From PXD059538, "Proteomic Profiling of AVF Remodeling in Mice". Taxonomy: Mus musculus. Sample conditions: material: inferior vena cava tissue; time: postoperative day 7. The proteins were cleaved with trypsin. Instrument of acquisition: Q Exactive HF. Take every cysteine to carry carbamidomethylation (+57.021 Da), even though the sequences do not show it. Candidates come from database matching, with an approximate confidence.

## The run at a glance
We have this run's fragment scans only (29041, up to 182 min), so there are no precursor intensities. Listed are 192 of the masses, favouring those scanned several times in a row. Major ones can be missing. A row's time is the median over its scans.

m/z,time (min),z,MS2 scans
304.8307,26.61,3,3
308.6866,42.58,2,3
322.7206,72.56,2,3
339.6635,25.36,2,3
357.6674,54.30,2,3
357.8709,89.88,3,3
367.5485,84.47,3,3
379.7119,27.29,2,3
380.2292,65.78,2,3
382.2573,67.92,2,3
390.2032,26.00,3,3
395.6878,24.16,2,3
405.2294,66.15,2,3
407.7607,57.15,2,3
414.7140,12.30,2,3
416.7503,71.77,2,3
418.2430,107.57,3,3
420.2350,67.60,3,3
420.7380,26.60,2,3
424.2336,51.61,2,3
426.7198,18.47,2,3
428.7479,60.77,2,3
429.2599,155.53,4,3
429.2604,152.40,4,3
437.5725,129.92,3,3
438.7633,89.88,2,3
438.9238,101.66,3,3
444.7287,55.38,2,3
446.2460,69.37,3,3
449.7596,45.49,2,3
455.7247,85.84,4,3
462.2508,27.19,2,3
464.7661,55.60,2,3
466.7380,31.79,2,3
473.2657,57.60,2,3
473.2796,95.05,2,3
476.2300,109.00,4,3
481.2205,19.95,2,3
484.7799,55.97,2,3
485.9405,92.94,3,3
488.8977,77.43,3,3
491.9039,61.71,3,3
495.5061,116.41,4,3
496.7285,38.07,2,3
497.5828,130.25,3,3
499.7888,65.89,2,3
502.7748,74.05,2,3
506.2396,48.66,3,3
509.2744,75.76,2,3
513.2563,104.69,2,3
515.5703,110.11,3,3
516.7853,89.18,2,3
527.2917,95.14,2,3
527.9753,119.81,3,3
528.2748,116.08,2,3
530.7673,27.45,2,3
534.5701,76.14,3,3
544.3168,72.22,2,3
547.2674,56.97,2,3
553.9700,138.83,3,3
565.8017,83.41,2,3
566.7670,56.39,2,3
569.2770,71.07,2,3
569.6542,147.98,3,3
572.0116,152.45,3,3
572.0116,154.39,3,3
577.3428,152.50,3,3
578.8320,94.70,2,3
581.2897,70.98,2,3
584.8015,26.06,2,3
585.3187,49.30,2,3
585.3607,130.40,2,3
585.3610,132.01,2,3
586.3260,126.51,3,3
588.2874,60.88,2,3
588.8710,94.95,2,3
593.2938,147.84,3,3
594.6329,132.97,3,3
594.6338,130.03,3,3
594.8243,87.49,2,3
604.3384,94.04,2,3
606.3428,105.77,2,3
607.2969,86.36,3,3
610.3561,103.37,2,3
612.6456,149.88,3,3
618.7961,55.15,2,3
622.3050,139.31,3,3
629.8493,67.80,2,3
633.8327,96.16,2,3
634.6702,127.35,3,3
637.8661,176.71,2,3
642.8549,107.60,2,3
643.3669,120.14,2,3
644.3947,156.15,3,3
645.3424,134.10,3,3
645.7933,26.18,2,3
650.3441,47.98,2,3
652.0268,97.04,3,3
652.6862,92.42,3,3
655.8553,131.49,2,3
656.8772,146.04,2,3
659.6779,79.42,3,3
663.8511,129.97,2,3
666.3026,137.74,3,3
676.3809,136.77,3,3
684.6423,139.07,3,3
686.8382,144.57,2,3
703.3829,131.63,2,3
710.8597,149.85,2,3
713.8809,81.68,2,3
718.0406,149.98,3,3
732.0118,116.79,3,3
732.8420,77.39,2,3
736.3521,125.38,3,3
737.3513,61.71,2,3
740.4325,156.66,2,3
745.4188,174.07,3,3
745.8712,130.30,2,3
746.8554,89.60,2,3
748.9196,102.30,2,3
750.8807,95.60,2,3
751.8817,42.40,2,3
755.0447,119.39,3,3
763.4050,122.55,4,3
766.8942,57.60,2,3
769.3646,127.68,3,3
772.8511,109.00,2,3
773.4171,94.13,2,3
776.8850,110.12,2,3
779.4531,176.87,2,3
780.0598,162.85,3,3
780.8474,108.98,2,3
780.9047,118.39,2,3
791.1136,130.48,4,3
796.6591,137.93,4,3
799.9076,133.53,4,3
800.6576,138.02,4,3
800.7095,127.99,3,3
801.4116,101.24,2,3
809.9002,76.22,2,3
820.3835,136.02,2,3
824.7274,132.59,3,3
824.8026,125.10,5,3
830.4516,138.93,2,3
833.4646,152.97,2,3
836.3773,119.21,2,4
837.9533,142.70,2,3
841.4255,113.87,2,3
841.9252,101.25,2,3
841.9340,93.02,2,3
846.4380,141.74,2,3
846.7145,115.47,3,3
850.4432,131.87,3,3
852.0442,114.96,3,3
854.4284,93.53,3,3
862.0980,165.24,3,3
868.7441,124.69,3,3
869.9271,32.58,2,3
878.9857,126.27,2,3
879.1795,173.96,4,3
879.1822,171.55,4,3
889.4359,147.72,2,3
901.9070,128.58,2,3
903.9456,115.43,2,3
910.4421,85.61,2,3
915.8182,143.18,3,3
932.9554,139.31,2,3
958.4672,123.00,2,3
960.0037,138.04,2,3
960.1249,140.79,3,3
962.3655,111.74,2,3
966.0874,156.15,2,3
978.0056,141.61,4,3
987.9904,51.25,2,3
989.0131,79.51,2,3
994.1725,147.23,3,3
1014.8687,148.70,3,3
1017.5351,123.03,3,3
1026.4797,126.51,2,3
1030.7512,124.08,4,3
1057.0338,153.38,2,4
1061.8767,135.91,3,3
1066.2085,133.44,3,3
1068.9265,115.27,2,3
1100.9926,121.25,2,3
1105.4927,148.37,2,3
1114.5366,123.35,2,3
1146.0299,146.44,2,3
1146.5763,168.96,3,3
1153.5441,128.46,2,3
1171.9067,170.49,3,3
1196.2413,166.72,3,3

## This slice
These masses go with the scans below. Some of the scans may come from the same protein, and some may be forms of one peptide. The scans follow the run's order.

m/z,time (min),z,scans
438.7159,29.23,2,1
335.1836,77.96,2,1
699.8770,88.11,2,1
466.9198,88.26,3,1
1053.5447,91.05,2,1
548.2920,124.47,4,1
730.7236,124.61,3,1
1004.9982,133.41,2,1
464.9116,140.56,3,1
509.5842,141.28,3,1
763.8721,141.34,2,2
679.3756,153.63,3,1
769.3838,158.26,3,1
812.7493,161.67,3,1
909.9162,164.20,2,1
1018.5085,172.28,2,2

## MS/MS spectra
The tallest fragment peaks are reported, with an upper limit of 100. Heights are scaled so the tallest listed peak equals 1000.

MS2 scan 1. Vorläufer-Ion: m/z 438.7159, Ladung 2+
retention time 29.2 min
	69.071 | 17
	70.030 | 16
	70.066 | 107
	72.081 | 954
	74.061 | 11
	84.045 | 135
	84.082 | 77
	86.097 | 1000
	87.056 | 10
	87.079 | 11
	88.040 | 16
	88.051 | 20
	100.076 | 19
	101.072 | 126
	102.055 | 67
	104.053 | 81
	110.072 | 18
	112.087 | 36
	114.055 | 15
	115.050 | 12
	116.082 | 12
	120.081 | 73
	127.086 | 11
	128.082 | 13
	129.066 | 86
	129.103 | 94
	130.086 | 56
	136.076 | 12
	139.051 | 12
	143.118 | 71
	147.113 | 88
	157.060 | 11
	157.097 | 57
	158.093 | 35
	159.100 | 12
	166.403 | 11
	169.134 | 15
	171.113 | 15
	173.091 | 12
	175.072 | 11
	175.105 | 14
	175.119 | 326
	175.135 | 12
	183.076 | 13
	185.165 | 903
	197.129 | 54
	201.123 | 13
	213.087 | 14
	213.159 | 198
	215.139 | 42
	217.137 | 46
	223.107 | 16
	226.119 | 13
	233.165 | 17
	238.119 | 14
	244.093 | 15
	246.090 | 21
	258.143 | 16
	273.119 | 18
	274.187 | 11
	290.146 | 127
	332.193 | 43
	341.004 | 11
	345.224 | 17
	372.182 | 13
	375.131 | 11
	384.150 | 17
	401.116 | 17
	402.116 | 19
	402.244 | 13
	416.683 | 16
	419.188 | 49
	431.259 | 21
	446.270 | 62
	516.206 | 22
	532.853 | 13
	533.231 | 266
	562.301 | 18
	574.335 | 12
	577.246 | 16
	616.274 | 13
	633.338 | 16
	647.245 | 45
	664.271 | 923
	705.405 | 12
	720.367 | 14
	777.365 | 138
Peak identities: 175.119 y1, 290.146 y2, 419.188 y3, 533.231 y4, 664.271 y5, 213.159 b2, 158.093 y1-NH3, 273.119 y2-NH3, 516.206 y4-NH3, 647.245 y5-NH3, 185.165 a2, 244.093 internal NE, 246.090 internal MN, 375.131 internal MNE, 72.081 imm. V, 84.045 imm. E-H2O, 86.097 imm. L/I, 87.056 imm. N, 88.040 imm. D, 102.055 imm. E, 104.053 imm. M, 112.087 imm. R-NH3
Candidate peptides:
  VIMNEDR - 99%
Probably co-isolated: VGSAMVNAK, 2+, precursor 438.73. Ions: 147.113 y1, 157.097 b2, 332.193 y3, 431.259 y4, 562.301 y5, 633.338 y6, 720.367 y7

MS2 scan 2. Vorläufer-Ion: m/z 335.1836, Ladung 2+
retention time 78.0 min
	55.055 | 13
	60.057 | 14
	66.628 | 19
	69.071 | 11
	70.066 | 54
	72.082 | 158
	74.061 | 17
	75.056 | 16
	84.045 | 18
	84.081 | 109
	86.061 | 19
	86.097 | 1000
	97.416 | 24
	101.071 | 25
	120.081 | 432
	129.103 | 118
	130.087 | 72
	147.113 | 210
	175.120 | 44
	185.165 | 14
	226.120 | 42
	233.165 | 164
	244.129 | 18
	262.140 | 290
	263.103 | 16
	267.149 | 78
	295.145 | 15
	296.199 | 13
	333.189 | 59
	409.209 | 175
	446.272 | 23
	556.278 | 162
Peak identities: no ion series assigned
Candidate peptides: no peptide assigned

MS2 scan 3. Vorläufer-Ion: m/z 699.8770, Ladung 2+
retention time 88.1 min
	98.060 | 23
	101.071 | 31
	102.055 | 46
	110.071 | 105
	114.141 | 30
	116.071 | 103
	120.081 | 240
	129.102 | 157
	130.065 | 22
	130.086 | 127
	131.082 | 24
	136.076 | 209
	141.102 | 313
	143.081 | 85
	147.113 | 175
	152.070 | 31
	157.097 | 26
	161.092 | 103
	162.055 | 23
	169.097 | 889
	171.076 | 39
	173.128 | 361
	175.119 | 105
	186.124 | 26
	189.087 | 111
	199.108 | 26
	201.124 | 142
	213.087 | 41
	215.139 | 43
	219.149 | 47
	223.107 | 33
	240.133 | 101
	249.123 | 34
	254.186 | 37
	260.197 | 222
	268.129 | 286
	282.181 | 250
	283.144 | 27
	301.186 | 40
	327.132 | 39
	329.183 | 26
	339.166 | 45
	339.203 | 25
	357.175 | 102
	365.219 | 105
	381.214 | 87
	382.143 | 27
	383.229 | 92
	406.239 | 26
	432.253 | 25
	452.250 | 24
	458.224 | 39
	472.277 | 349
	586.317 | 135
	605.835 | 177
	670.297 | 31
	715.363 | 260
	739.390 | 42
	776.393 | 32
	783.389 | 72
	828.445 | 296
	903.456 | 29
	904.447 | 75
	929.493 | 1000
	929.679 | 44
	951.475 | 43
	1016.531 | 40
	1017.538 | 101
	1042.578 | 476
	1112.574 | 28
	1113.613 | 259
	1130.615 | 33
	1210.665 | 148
Peak identities: 147.113 y1, 260.197 y2, 472.277 y4, 586.317 y5, 715.363 y6, 828.445 y7, 929.493 y8, 1042.578 y9, 1113.613 y10, 1210.665 y11, 605.835 y11^2, 189.087 b2, 357.175 b4, 129.102 y1-H2O, 130.086 y1-NH3, 171.076 b2-H2O, 268.129 b3-H2O, 339.166 b4-H2O, 452.250 b5-H2O, 161.092 a2, 329.183 a4, 141.102 internal PA-CO, 169.097 internal PA, 199.108 internal TP, 213.087 internal PD, 215.139 internal IT, 282.181 internal PAI, 327.132 internal NPD, 383.229 internal TPAI, 458.224 internal TLEN, 102.055 imm. E
Candidate peptides:
  STPAITLENPDIK - 99%

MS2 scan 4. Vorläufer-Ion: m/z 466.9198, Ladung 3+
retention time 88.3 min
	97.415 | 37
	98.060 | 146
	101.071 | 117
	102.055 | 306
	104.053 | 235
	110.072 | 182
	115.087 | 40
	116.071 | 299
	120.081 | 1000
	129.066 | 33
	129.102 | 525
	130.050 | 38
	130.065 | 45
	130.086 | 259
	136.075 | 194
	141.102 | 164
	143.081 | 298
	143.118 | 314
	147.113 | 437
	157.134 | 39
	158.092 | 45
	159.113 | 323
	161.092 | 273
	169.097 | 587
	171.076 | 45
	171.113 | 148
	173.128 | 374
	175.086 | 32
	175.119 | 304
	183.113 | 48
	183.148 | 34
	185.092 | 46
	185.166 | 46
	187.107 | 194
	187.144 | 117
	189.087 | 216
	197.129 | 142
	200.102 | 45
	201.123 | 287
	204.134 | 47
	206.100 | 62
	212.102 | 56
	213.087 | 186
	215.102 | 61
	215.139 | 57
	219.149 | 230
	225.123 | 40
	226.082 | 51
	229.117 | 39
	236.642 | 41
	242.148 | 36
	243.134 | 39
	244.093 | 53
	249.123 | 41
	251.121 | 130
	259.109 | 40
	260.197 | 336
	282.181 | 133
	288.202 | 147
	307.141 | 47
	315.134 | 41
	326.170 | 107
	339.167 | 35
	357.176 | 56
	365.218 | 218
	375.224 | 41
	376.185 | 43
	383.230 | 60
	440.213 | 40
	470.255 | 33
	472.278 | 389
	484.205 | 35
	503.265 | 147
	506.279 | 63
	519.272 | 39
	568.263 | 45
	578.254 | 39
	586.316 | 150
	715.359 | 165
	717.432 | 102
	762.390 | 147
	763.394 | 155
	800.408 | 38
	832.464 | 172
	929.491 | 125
The same neutral mass as scan 3, at another charge and at about the same time. The peaks in common include scan 3's b2, b4, y1, y2, y4, y5, y6 and y8.
Peak identities: 147.113 y1, 260.197 y2, 375.224 y3, 472.278 y4, 236.642 y4^2, 586.316 y5, 715.359 y6, 929.491 y8, 189.087 b2, 357.176 b4, 470.255 b5, 129.102 y1-H2O, 130.086 y1-NH3, 171.076 b2-H2O, 339.167 b4-H2O, 161.092 a2, 282.181 internal PAI, 326.170 internal PDI, 383.230 internal TPAI, 440.213 internal NPDI, 102.055 imm. E
Candidate peptides:
  STPAITLENPDIK - 99%

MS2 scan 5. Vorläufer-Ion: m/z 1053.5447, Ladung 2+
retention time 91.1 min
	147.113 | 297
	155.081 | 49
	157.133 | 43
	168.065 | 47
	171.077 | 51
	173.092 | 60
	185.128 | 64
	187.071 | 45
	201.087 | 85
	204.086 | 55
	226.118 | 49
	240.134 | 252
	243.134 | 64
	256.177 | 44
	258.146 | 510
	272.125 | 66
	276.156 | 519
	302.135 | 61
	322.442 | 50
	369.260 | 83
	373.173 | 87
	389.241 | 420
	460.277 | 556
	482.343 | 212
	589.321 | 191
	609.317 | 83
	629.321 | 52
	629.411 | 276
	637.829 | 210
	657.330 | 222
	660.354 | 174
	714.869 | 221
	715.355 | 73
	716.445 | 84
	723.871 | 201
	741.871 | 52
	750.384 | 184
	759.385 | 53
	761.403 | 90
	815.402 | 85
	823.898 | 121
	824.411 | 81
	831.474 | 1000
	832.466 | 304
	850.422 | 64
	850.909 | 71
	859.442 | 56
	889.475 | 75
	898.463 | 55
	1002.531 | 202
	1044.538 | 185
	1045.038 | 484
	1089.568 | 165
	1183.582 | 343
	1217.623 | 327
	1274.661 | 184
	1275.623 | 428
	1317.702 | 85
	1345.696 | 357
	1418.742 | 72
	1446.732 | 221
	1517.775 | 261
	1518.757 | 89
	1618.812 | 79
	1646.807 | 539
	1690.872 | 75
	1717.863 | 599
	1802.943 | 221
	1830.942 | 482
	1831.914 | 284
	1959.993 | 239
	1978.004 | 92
Peak identities: 147.113 y1, 276.156 y2, 389.241 y3, 460.277 y4, 589.321 y5, 660.354 y6, 761.403 y7, 889.475 y9, 1275.623 y13, 256.177 b2, 369.260 b3, 482.343 b4, 629.411 b5, 716.445 b6, 831.474 b7, 1002.531 b9, 1089.568 b10, 1217.623 b11, 609.317 b11^2, 1274.661 b12, 637.829 b12^2, 1345.696 b13, 1446.732 b14, 723.871 b14^2, 1517.775 b15, 759.385 b15^2, 1646.807 b16, 823.898 b16^2, 1717.863 b17, 859.442 b17^2, 1830.942 b18, 1959.993 b19, 258.146 y2-H2O, 815.402 y8-NH3, 629.321 b12-NH3^2, 714.869 b14-H2O^2, 715.355 b14-NH3^2, 750.384 b15-H2O^2, 850.422 b17-H2O^2, 850.909 b17-NH3^2, 1418.742 a14, 1618.812 a16, 1802.943 a18, 1044.538 parent-H2O^2, 1045.038 parent-NH3^2, 155.081 internal AT-H2O, 157.133 internal AI-CO, 173.092 internal AT, 185.128 internal AI, 201.087 internal AE, 243.134 internal IE, 272.125 internal AEA, 302.135 internal TAE, 373.173 internal ATAE
Candidate peptides:
  RVLLFSDGNSQGATAEAIEK - 99%

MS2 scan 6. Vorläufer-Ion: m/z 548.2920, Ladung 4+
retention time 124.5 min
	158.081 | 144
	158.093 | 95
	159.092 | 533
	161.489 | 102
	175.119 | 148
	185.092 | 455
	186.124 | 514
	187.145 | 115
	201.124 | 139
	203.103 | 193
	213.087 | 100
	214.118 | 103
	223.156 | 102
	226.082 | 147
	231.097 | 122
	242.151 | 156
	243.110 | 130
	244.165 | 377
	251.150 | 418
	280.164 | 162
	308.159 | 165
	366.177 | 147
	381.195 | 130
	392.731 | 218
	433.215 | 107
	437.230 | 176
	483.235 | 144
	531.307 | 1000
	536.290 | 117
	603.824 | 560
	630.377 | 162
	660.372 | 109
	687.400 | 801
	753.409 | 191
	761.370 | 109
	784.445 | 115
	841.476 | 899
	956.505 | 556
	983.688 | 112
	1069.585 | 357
Peak identities: 244.165 y2, 531.307 y4, 630.377 y5, 687.400 y6, 784.445 y7, 392.731 y7^2, 841.476 y8, 956.505 y9, 1069.585 y10, 603.824 y11^2, 660.372 y12^2, 753.409 y13^2, 231.097 b2, 213.087 b2-H2O, 203.103 a2, 186.124 internal NV-CO, 214.118 internal NV, 223.156 internal IH-CO, 242.151 internal LQ, 243.110 internal QN, 251.150 internal IH, 366.177 internal HLD, 437.230 internal WIH, 159.092 imm. W
Candidate peptides:
  ETLQNVWIHLDGPGVMRPK - 99%

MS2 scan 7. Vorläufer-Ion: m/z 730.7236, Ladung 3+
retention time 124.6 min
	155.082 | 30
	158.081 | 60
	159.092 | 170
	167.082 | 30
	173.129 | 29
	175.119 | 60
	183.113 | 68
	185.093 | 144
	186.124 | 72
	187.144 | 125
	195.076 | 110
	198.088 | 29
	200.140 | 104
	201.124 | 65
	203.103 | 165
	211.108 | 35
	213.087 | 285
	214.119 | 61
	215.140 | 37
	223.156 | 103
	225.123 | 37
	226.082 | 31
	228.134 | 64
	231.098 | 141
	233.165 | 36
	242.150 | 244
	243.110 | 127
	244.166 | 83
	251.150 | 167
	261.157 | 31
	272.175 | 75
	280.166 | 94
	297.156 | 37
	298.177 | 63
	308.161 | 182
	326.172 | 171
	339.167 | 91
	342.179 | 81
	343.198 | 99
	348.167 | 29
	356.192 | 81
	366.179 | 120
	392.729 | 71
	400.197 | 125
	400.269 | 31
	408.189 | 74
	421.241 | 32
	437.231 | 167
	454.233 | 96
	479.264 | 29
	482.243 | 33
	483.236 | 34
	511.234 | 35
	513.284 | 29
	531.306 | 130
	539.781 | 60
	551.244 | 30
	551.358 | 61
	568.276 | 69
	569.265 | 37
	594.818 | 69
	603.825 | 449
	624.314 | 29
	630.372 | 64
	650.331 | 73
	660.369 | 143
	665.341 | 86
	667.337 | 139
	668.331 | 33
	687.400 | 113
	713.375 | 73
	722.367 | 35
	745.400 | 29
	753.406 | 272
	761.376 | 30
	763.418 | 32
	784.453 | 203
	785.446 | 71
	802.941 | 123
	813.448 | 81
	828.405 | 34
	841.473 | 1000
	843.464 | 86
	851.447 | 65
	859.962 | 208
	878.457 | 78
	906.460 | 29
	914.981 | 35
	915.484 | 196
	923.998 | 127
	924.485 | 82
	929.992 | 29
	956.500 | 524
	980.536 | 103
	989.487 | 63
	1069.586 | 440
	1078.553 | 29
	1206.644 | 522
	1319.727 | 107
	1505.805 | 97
The same neutral mass as scan 6, in a different charge state and at about the same time. The peaks in common include that scan's y7, y7^2, y8, y9, y10, y11^2, y12^2 and y13^2.
Peak identities: 244.166 y2, 400.269 y3, 531.306 y4, 630.372 y5, 687.400 y6, 784.453 y7, 392.729 y7^2, 841.473 y8, 421.241 y8^2, 956.500 y9, 1069.586 y10, 1206.644 y11, 603.825 y11^2, 1319.727 y12, 660.369 y12^2, 1505.805 y13, 753.406 y13^2, 802.941 y14^2, 859.962 y15^2, 923.998 y16^2, 980.536 y17^2, 231.098 b2, 594.818 y11-H2O^2, 851.447 y15-NH3^2, 914.981 y16-H2O^2, 915.484 y16-NH3^2, 213.087 b2-H2O, 326.172 b3-H2O, 454.233 b4-H2O, 568.276 b5-H2O, 667.337 b6-H2O, 668.331 b6-NH3, 203.103 a2, 155.082 internal GP, 186.124 internal NV-CO, 187.144 internal TL-CO, 214.119 internal NV, 215.140 internal TL, 223.156 internal IH-CO, 242.150 internal LQ, 243.110 internal QN, 251.150 internal IH, 342.179 internal QNV, 343.198 internal TLQ, 356.192 internal LQN, 366.179 internal HLD, 400.197 internal NVW, 437.231 internal WIH, 479.264 internal IHLD, 513.284 internal NVWI, 159.092 imm. W
Candidate peptides:
  ETLQNVWIHLDGPGVMRPK - 99%

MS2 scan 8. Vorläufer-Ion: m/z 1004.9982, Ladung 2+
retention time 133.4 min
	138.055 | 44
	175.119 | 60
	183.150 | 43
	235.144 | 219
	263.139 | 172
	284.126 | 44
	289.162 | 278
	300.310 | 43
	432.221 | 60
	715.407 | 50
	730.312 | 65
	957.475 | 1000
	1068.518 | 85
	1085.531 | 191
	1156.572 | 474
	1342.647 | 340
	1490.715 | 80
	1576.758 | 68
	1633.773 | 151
Peak identities: 175.119 y1, 289.162 y2, 957.475 y8, 1085.531 y9, 1156.572 y10, 1342.647 y11, 1576.758 y13, 1633.773 y14, 263.139 b2, 730.312 y6-NH3, 235.144 a2
Candidate peptides:
  VYIGSFWAQPLQNTDNR - 99%

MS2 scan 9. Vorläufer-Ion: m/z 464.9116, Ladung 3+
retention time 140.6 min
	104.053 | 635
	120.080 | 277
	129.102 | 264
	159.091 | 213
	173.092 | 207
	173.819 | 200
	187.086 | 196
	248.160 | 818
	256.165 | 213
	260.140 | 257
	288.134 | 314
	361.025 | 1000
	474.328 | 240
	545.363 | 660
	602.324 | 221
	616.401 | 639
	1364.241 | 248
Peak identities: 248.160 y2, 474.328 y4, 545.363 y5, 616.401 y6, 288.134 b2, 129.102 y1-H2O, 260.140 a2, 173.092 internal TA, 256.165 internal AAL, 104.053 imm. M, 159.091 imm. W
Candidate peptides:
  TWTAADMAALITK - 90%

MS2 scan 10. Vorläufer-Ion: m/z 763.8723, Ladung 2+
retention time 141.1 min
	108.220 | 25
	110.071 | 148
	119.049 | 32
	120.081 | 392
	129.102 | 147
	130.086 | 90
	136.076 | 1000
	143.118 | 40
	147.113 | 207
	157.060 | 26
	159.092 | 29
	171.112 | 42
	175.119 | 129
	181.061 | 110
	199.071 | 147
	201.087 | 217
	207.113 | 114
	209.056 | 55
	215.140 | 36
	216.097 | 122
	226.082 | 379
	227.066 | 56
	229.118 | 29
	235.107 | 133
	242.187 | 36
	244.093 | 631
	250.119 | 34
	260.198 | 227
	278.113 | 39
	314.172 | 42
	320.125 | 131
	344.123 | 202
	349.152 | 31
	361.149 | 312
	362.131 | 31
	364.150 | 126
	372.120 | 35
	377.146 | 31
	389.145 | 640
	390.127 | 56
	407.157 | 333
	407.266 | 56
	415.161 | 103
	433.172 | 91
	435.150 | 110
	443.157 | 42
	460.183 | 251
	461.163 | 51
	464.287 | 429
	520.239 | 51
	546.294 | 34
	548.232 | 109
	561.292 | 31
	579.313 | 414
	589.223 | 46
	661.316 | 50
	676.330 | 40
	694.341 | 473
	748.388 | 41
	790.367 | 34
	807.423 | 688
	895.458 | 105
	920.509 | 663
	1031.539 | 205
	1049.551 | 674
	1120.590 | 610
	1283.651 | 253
Peak identities: 147.113 y1, 260.198 y2, 407.266 y3, 464.287 y4, 579.313 y5, 694.341 y6, 807.423 y7, 920.509 y8, 1049.551 y9, 1120.590 y10, 1283.651 y11, 244.093 b2, 407.157 b3, 129.102 y1-H2O, 130.086 y1-NH3, 242.187 y2-H2O, 676.330 y6-H2O, 1031.539 y9-H2O, 226.082 b2-H2O, 227.066 b2-NH3, 389.145 b3-H2O, 390.127 b3-NH3, 460.183 b4-H2O, 461.163 b4-NH3, 589.223 b5-H2O, 216.097 a2, 201.087 internal AE, 207.113 internal YA-CO, 229.118 internal LD, 235.107 internal YA, 250.119 internal NY-CO, 278.113 internal NY, 314.172 internal AEL, 320.125 internal DGF, 349.152 internal NYA, 364.150 internal YAE, 435.150 internal DDGF, 120.081 imm. F, 136.076 imm. Y
Candidate peptides:
  ENYAELLDDGFLK - 99%

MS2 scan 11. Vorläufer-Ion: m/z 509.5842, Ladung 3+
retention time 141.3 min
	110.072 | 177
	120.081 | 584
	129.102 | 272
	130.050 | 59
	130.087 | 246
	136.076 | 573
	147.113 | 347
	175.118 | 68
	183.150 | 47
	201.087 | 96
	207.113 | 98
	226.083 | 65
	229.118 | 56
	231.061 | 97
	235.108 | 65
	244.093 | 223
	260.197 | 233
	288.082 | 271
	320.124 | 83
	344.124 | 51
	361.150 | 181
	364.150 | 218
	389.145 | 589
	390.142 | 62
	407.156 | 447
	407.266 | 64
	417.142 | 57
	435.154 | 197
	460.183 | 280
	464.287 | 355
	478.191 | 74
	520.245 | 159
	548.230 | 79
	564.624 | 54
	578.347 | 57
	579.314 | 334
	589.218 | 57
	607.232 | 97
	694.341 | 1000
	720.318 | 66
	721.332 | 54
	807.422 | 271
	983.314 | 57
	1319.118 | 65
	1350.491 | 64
The same neutral mass as scan 10, in a different charge state and at about the same time. Recurring here: scan 10's b3, y1, y2, y3, y4, y5, y6 and y7.
Peak identities: 147.113 y1, 260.197 y2, 407.266 y3, 464.287 y4, 579.314 y5, 694.341 y6, 807.422 y7, 244.093 b2, 407.156 b3, 478.191 b4, 607.232 b5, 720.318 b6, 129.102 y1-H2O, 130.087 y1-NH3, 226.083 b2-H2O, 389.145 b3-H2O, 460.183 b4-H2O, 201.087 internal AE, 207.113 internal YA-CO, 229.118 internal LD, 231.061 internal DD, 235.108 internal YA, 288.082 internal DDG, 320.124 internal DGF, 364.150 internal YAE, 435.154 internal DDGF, 120.081 imm. F, 136.076 imm. Y
Candidate peptides:
  ENYAELLDDGFLK - 99%

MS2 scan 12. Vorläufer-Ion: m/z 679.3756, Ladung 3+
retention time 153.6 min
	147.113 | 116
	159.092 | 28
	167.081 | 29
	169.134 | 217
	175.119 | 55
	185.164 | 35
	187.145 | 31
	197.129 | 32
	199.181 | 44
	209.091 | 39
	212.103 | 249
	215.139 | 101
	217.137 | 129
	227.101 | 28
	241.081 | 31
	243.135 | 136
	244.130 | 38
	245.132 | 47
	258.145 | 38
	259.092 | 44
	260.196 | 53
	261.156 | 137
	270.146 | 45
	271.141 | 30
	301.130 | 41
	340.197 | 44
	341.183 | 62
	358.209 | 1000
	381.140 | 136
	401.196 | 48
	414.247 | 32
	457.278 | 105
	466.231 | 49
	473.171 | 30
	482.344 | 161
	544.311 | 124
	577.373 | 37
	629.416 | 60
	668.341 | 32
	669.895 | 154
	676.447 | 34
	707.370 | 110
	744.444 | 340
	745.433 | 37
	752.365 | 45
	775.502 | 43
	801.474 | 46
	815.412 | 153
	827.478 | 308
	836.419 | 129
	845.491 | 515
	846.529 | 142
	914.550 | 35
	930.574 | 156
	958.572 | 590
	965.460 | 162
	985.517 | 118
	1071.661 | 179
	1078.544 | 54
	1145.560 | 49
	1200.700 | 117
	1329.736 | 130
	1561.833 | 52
Peak identities: 147.113 y1, 261.156 y2, 358.209 y3, 457.278 y4, 544.311 y5, 707.370 y6, 836.419 y7, 965.460 y8, 1078.544 y9, 482.344 b4, 629.416 b5, 744.444 b6, 845.491 b7, 958.572 b8, 1071.661 b9, 1200.700 b10, 1329.736 b11, 244.130 y2-NH3, 340.197 y3-H2O, 341.183 y3-NH3, 827.478 b7-H2O, 414.247 b7-H2O^2, 1561.833 b13-H2O, 930.574 a8, 169.134 internal VP-CO, 187.145 internal TL-CO, 197.129 internal VP, 212.103 internal PN, 215.139 internal TL, 241.081 internal EE-H2O, 243.135 internal LE, 259.092 internal EE
Candidate peptides:
  RIVLFDTLLEEYSVPNK - 99%

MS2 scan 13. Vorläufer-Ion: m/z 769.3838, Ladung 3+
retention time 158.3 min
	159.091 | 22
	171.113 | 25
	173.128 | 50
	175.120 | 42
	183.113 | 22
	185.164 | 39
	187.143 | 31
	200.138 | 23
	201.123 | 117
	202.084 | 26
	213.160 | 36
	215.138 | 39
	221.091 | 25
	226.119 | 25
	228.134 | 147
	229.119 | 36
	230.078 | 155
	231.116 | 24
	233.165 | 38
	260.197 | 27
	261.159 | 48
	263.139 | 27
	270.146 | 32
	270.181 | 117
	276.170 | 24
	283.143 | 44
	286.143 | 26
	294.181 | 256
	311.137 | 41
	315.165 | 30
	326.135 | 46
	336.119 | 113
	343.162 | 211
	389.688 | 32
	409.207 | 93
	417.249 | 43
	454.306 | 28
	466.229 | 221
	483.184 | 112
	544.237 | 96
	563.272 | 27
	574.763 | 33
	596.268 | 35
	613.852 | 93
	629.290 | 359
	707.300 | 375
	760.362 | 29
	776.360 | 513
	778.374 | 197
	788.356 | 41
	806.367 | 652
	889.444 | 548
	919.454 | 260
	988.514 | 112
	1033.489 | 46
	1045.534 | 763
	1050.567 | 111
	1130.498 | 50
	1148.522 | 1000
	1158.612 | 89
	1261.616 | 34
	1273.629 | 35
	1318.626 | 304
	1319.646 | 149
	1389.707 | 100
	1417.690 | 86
Peak identities: 294.181 y2, 409.207 y3, 466.229 y4, 629.290 y5, 776.360 y6, 889.444 y7, 988.514 y8, 1045.534 y9, 1158.612 y10, 544.237 b4, 707.300 b5, 806.367 b6, 919.454 b7, 1033.489 b8, 1148.522 b9, 574.763 b9^2, 1261.616 b10, 1318.626 b11, 1417.690 b12, 276.170 y2-H2O, 788.356 b6-H2O, 1130.498 b9-H2O, 778.374 a6, 1389.707 a12, 171.113 internal IG, 185.164 internal VL-CO, 200.138 internal LN-CO, 201.123 internal DI-CO, 202.084 internal ND-CO, 213.160 internal VL, 221.091 internal YG, 228.134 internal LN, 229.119 internal DI, 230.078 internal ND, 233.165 internal IF-CO, 261.159 internal IF, 263.139 internal YV, 270.181 internal IGV, 283.143 internal FY-CO, 311.137 internal FY, 336.119 internal YGD, 343.162 internal LND, 417.249 internal GVIF, 483.184 internal FYGD
Candidate peptides:
  EREEYVLNDIGVIFYGDFK - 99%

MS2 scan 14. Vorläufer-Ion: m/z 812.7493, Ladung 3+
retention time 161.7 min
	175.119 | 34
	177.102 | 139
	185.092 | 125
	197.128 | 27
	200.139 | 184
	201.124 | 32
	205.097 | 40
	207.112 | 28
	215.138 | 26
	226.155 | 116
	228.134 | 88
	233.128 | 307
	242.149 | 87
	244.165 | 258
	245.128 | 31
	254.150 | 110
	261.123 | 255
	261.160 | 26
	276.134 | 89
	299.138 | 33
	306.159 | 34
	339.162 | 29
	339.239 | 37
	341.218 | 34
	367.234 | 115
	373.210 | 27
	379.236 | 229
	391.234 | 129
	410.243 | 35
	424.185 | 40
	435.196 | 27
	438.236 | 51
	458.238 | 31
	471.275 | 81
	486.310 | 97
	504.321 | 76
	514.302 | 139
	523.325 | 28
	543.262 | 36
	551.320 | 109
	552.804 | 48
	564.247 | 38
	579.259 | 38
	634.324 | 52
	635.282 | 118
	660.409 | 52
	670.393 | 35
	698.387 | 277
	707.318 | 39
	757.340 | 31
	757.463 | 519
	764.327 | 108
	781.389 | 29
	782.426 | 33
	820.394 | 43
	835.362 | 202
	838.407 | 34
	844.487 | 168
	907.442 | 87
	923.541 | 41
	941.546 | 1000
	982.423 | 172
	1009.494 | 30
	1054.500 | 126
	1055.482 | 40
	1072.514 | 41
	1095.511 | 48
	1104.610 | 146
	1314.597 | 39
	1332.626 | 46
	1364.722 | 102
Peak identities: 244.165 y2, 391.234 y3, 504.321 y4, 660.409 y6, 757.463 y7, 379.236 y7^2, 844.487 y8, 941.546 y9, 471.275 y9^2, 1104.610 y10, 552.804 y10^2, 1364.722 y12, 205.097 b2, 838.407 b8, 1072.514 b10, 1332.626 b12, 226.155 y2-H2O, 486.310 y4-H2O, 923.541 y9-H2O, 579.259 b6-H2O, 707.318 b7-H2O, 820.394 b8-H2O, 907.442 b9-H2O, 1054.500 b10-H2O, 1055.482 b10-NH3, 177.102 a2, 185.092 internal PS, 201.124 internal LS, 233.128 internal PY-CO, 242.149 internal QL, 245.128 internal FP, 254.150 internal PGV, 261.123 internal PY, 261.160 internal LF, 276.134 internal FQ, 367.234 internal PGVL, 424.185 internal PYY, 438.236 internal PSPGV, 514.302 internal PGVLF, 551.320 internal PSPGVL
Candidate peptides:
  GFSGTFQLSFPYYPSPGVLFPK - 99%

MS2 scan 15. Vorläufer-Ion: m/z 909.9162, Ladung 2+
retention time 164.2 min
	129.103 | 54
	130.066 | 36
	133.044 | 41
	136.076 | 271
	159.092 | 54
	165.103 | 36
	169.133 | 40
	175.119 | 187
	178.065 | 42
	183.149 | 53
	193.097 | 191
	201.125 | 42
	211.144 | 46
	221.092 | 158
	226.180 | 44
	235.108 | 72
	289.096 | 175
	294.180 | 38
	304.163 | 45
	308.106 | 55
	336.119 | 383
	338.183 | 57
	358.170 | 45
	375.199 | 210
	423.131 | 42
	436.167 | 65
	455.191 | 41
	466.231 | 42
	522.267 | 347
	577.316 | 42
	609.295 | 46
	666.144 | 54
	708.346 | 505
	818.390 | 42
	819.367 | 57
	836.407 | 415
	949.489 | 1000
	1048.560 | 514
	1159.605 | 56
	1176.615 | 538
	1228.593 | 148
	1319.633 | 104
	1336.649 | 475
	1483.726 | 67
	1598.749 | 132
Peak identities: 175.119 y1, 304.163 y2, 375.199 y3, 522.267 y4, 708.346 y5, 836.407 y6, 949.489 y7, 1048.560 y8, 1176.615 y9, 1336.649 y10, 1483.726 y11, 1598.749 y12, 221.092 b2, 336.119 b3, 358.170 y3-NH3, 818.390 y6-H2O, 1319.633 y10-NH3, 193.097 a2, 289.096 internal CQ, 308.106 internal FC, 423.131 internal DFC, 436.167 internal FCQ, 133.044 imm. C(cam), 136.076 imm. Y, 159.092 imm. W
Candidate peptides:
  GYDFCQVLQWFAER - 99%

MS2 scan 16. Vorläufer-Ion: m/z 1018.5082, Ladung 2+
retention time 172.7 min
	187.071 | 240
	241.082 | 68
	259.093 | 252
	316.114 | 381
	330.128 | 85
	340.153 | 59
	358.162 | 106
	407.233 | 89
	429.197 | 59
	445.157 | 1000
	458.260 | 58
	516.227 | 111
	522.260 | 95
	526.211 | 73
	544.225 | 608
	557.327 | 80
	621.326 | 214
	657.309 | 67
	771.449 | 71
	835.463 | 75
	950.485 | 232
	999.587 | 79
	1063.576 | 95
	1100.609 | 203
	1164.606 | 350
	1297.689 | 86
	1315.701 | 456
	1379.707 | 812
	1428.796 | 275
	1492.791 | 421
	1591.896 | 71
Peak identities: 407.233 y3, 522.260 y4, 621.326 y5, 835.463 y7, 950.485 y8, 1063.576 y9, 1379.707 y12, 1492.791 y13, 187.071 b2, 316.114 b3, 445.157 b4, 544.225 b5, 657.309 b6, 458.260 y4-CH4SO, 557.327 y5-CH4SO, 1428.796 y13-CH4SO, 526.211 b5-H2O, 516.227 a5, 241.082 internal EE-H2O, 259.093 internal EE, 330.128 internal AEE, 340.153 internal EEV-H2O, 358.162 internal EEV, 429.197 internal AEEV
Candidate peptides:
  DAEEVISQTIDTIVDM[Oxidation]IK - 99%

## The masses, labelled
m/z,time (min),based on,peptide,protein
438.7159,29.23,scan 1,VIMNEDR,F13a1
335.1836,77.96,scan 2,unknown,-
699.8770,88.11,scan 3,STPAITLENPDIK,Cyb5r3
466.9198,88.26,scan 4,STPAITLENPDIK,Cyb5r3
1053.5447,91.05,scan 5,RVLLFSDGNSQGATAEAIEK,Col6a1
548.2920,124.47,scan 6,ETLQNVWIHLDGPGVMRPK,F13a1
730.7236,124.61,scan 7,ETLQNVWIHLDGPGVMRPK,F13a1
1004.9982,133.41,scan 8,VYIGSFWAQPLQNTDNR,Ehd4
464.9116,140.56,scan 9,TWTAADMAALITK,H2-K1 (or a close relative)
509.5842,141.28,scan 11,ENYAELLDDGFLK,Col6a1
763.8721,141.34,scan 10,ENYAELLDDGFLK,Col6a1
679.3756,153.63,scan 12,RIVLFDTLLEEYSVPNK,Zmpste24
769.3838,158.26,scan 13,EREEYVLNDIGVIFYGDFK,F13a1
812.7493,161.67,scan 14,GFSGTFQLSFPYYPSPGVLFPK,Hp1bp3
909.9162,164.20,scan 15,GYDFCQVLQWFAER,Ehd4
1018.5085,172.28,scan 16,DAEEVISQTIDTIVDM[Oxidation]IK,Col6a1

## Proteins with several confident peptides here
- Scans 1, 6, 7 and 13: 3 peptides of Coagulation factor XIII A chain (F13a1, Q8BH61). These scans cover residues 135-141, 201-219 and 659-677 of its 732 residues.
- Scans 5, 10, 11 and 16: 3 peptides of Collagen alpha-1(VI) chain (Col6a1, Q04857). These scans cover residues 222-239, 788-800 and 935-954 of its 1025 residues.
- Scans 8 and 15: 2 peptides of EH domain-containing protein 4 (Ehd4, Q9EQP2). These scans cover residues 171-184 and 255-271 of its 541 residues.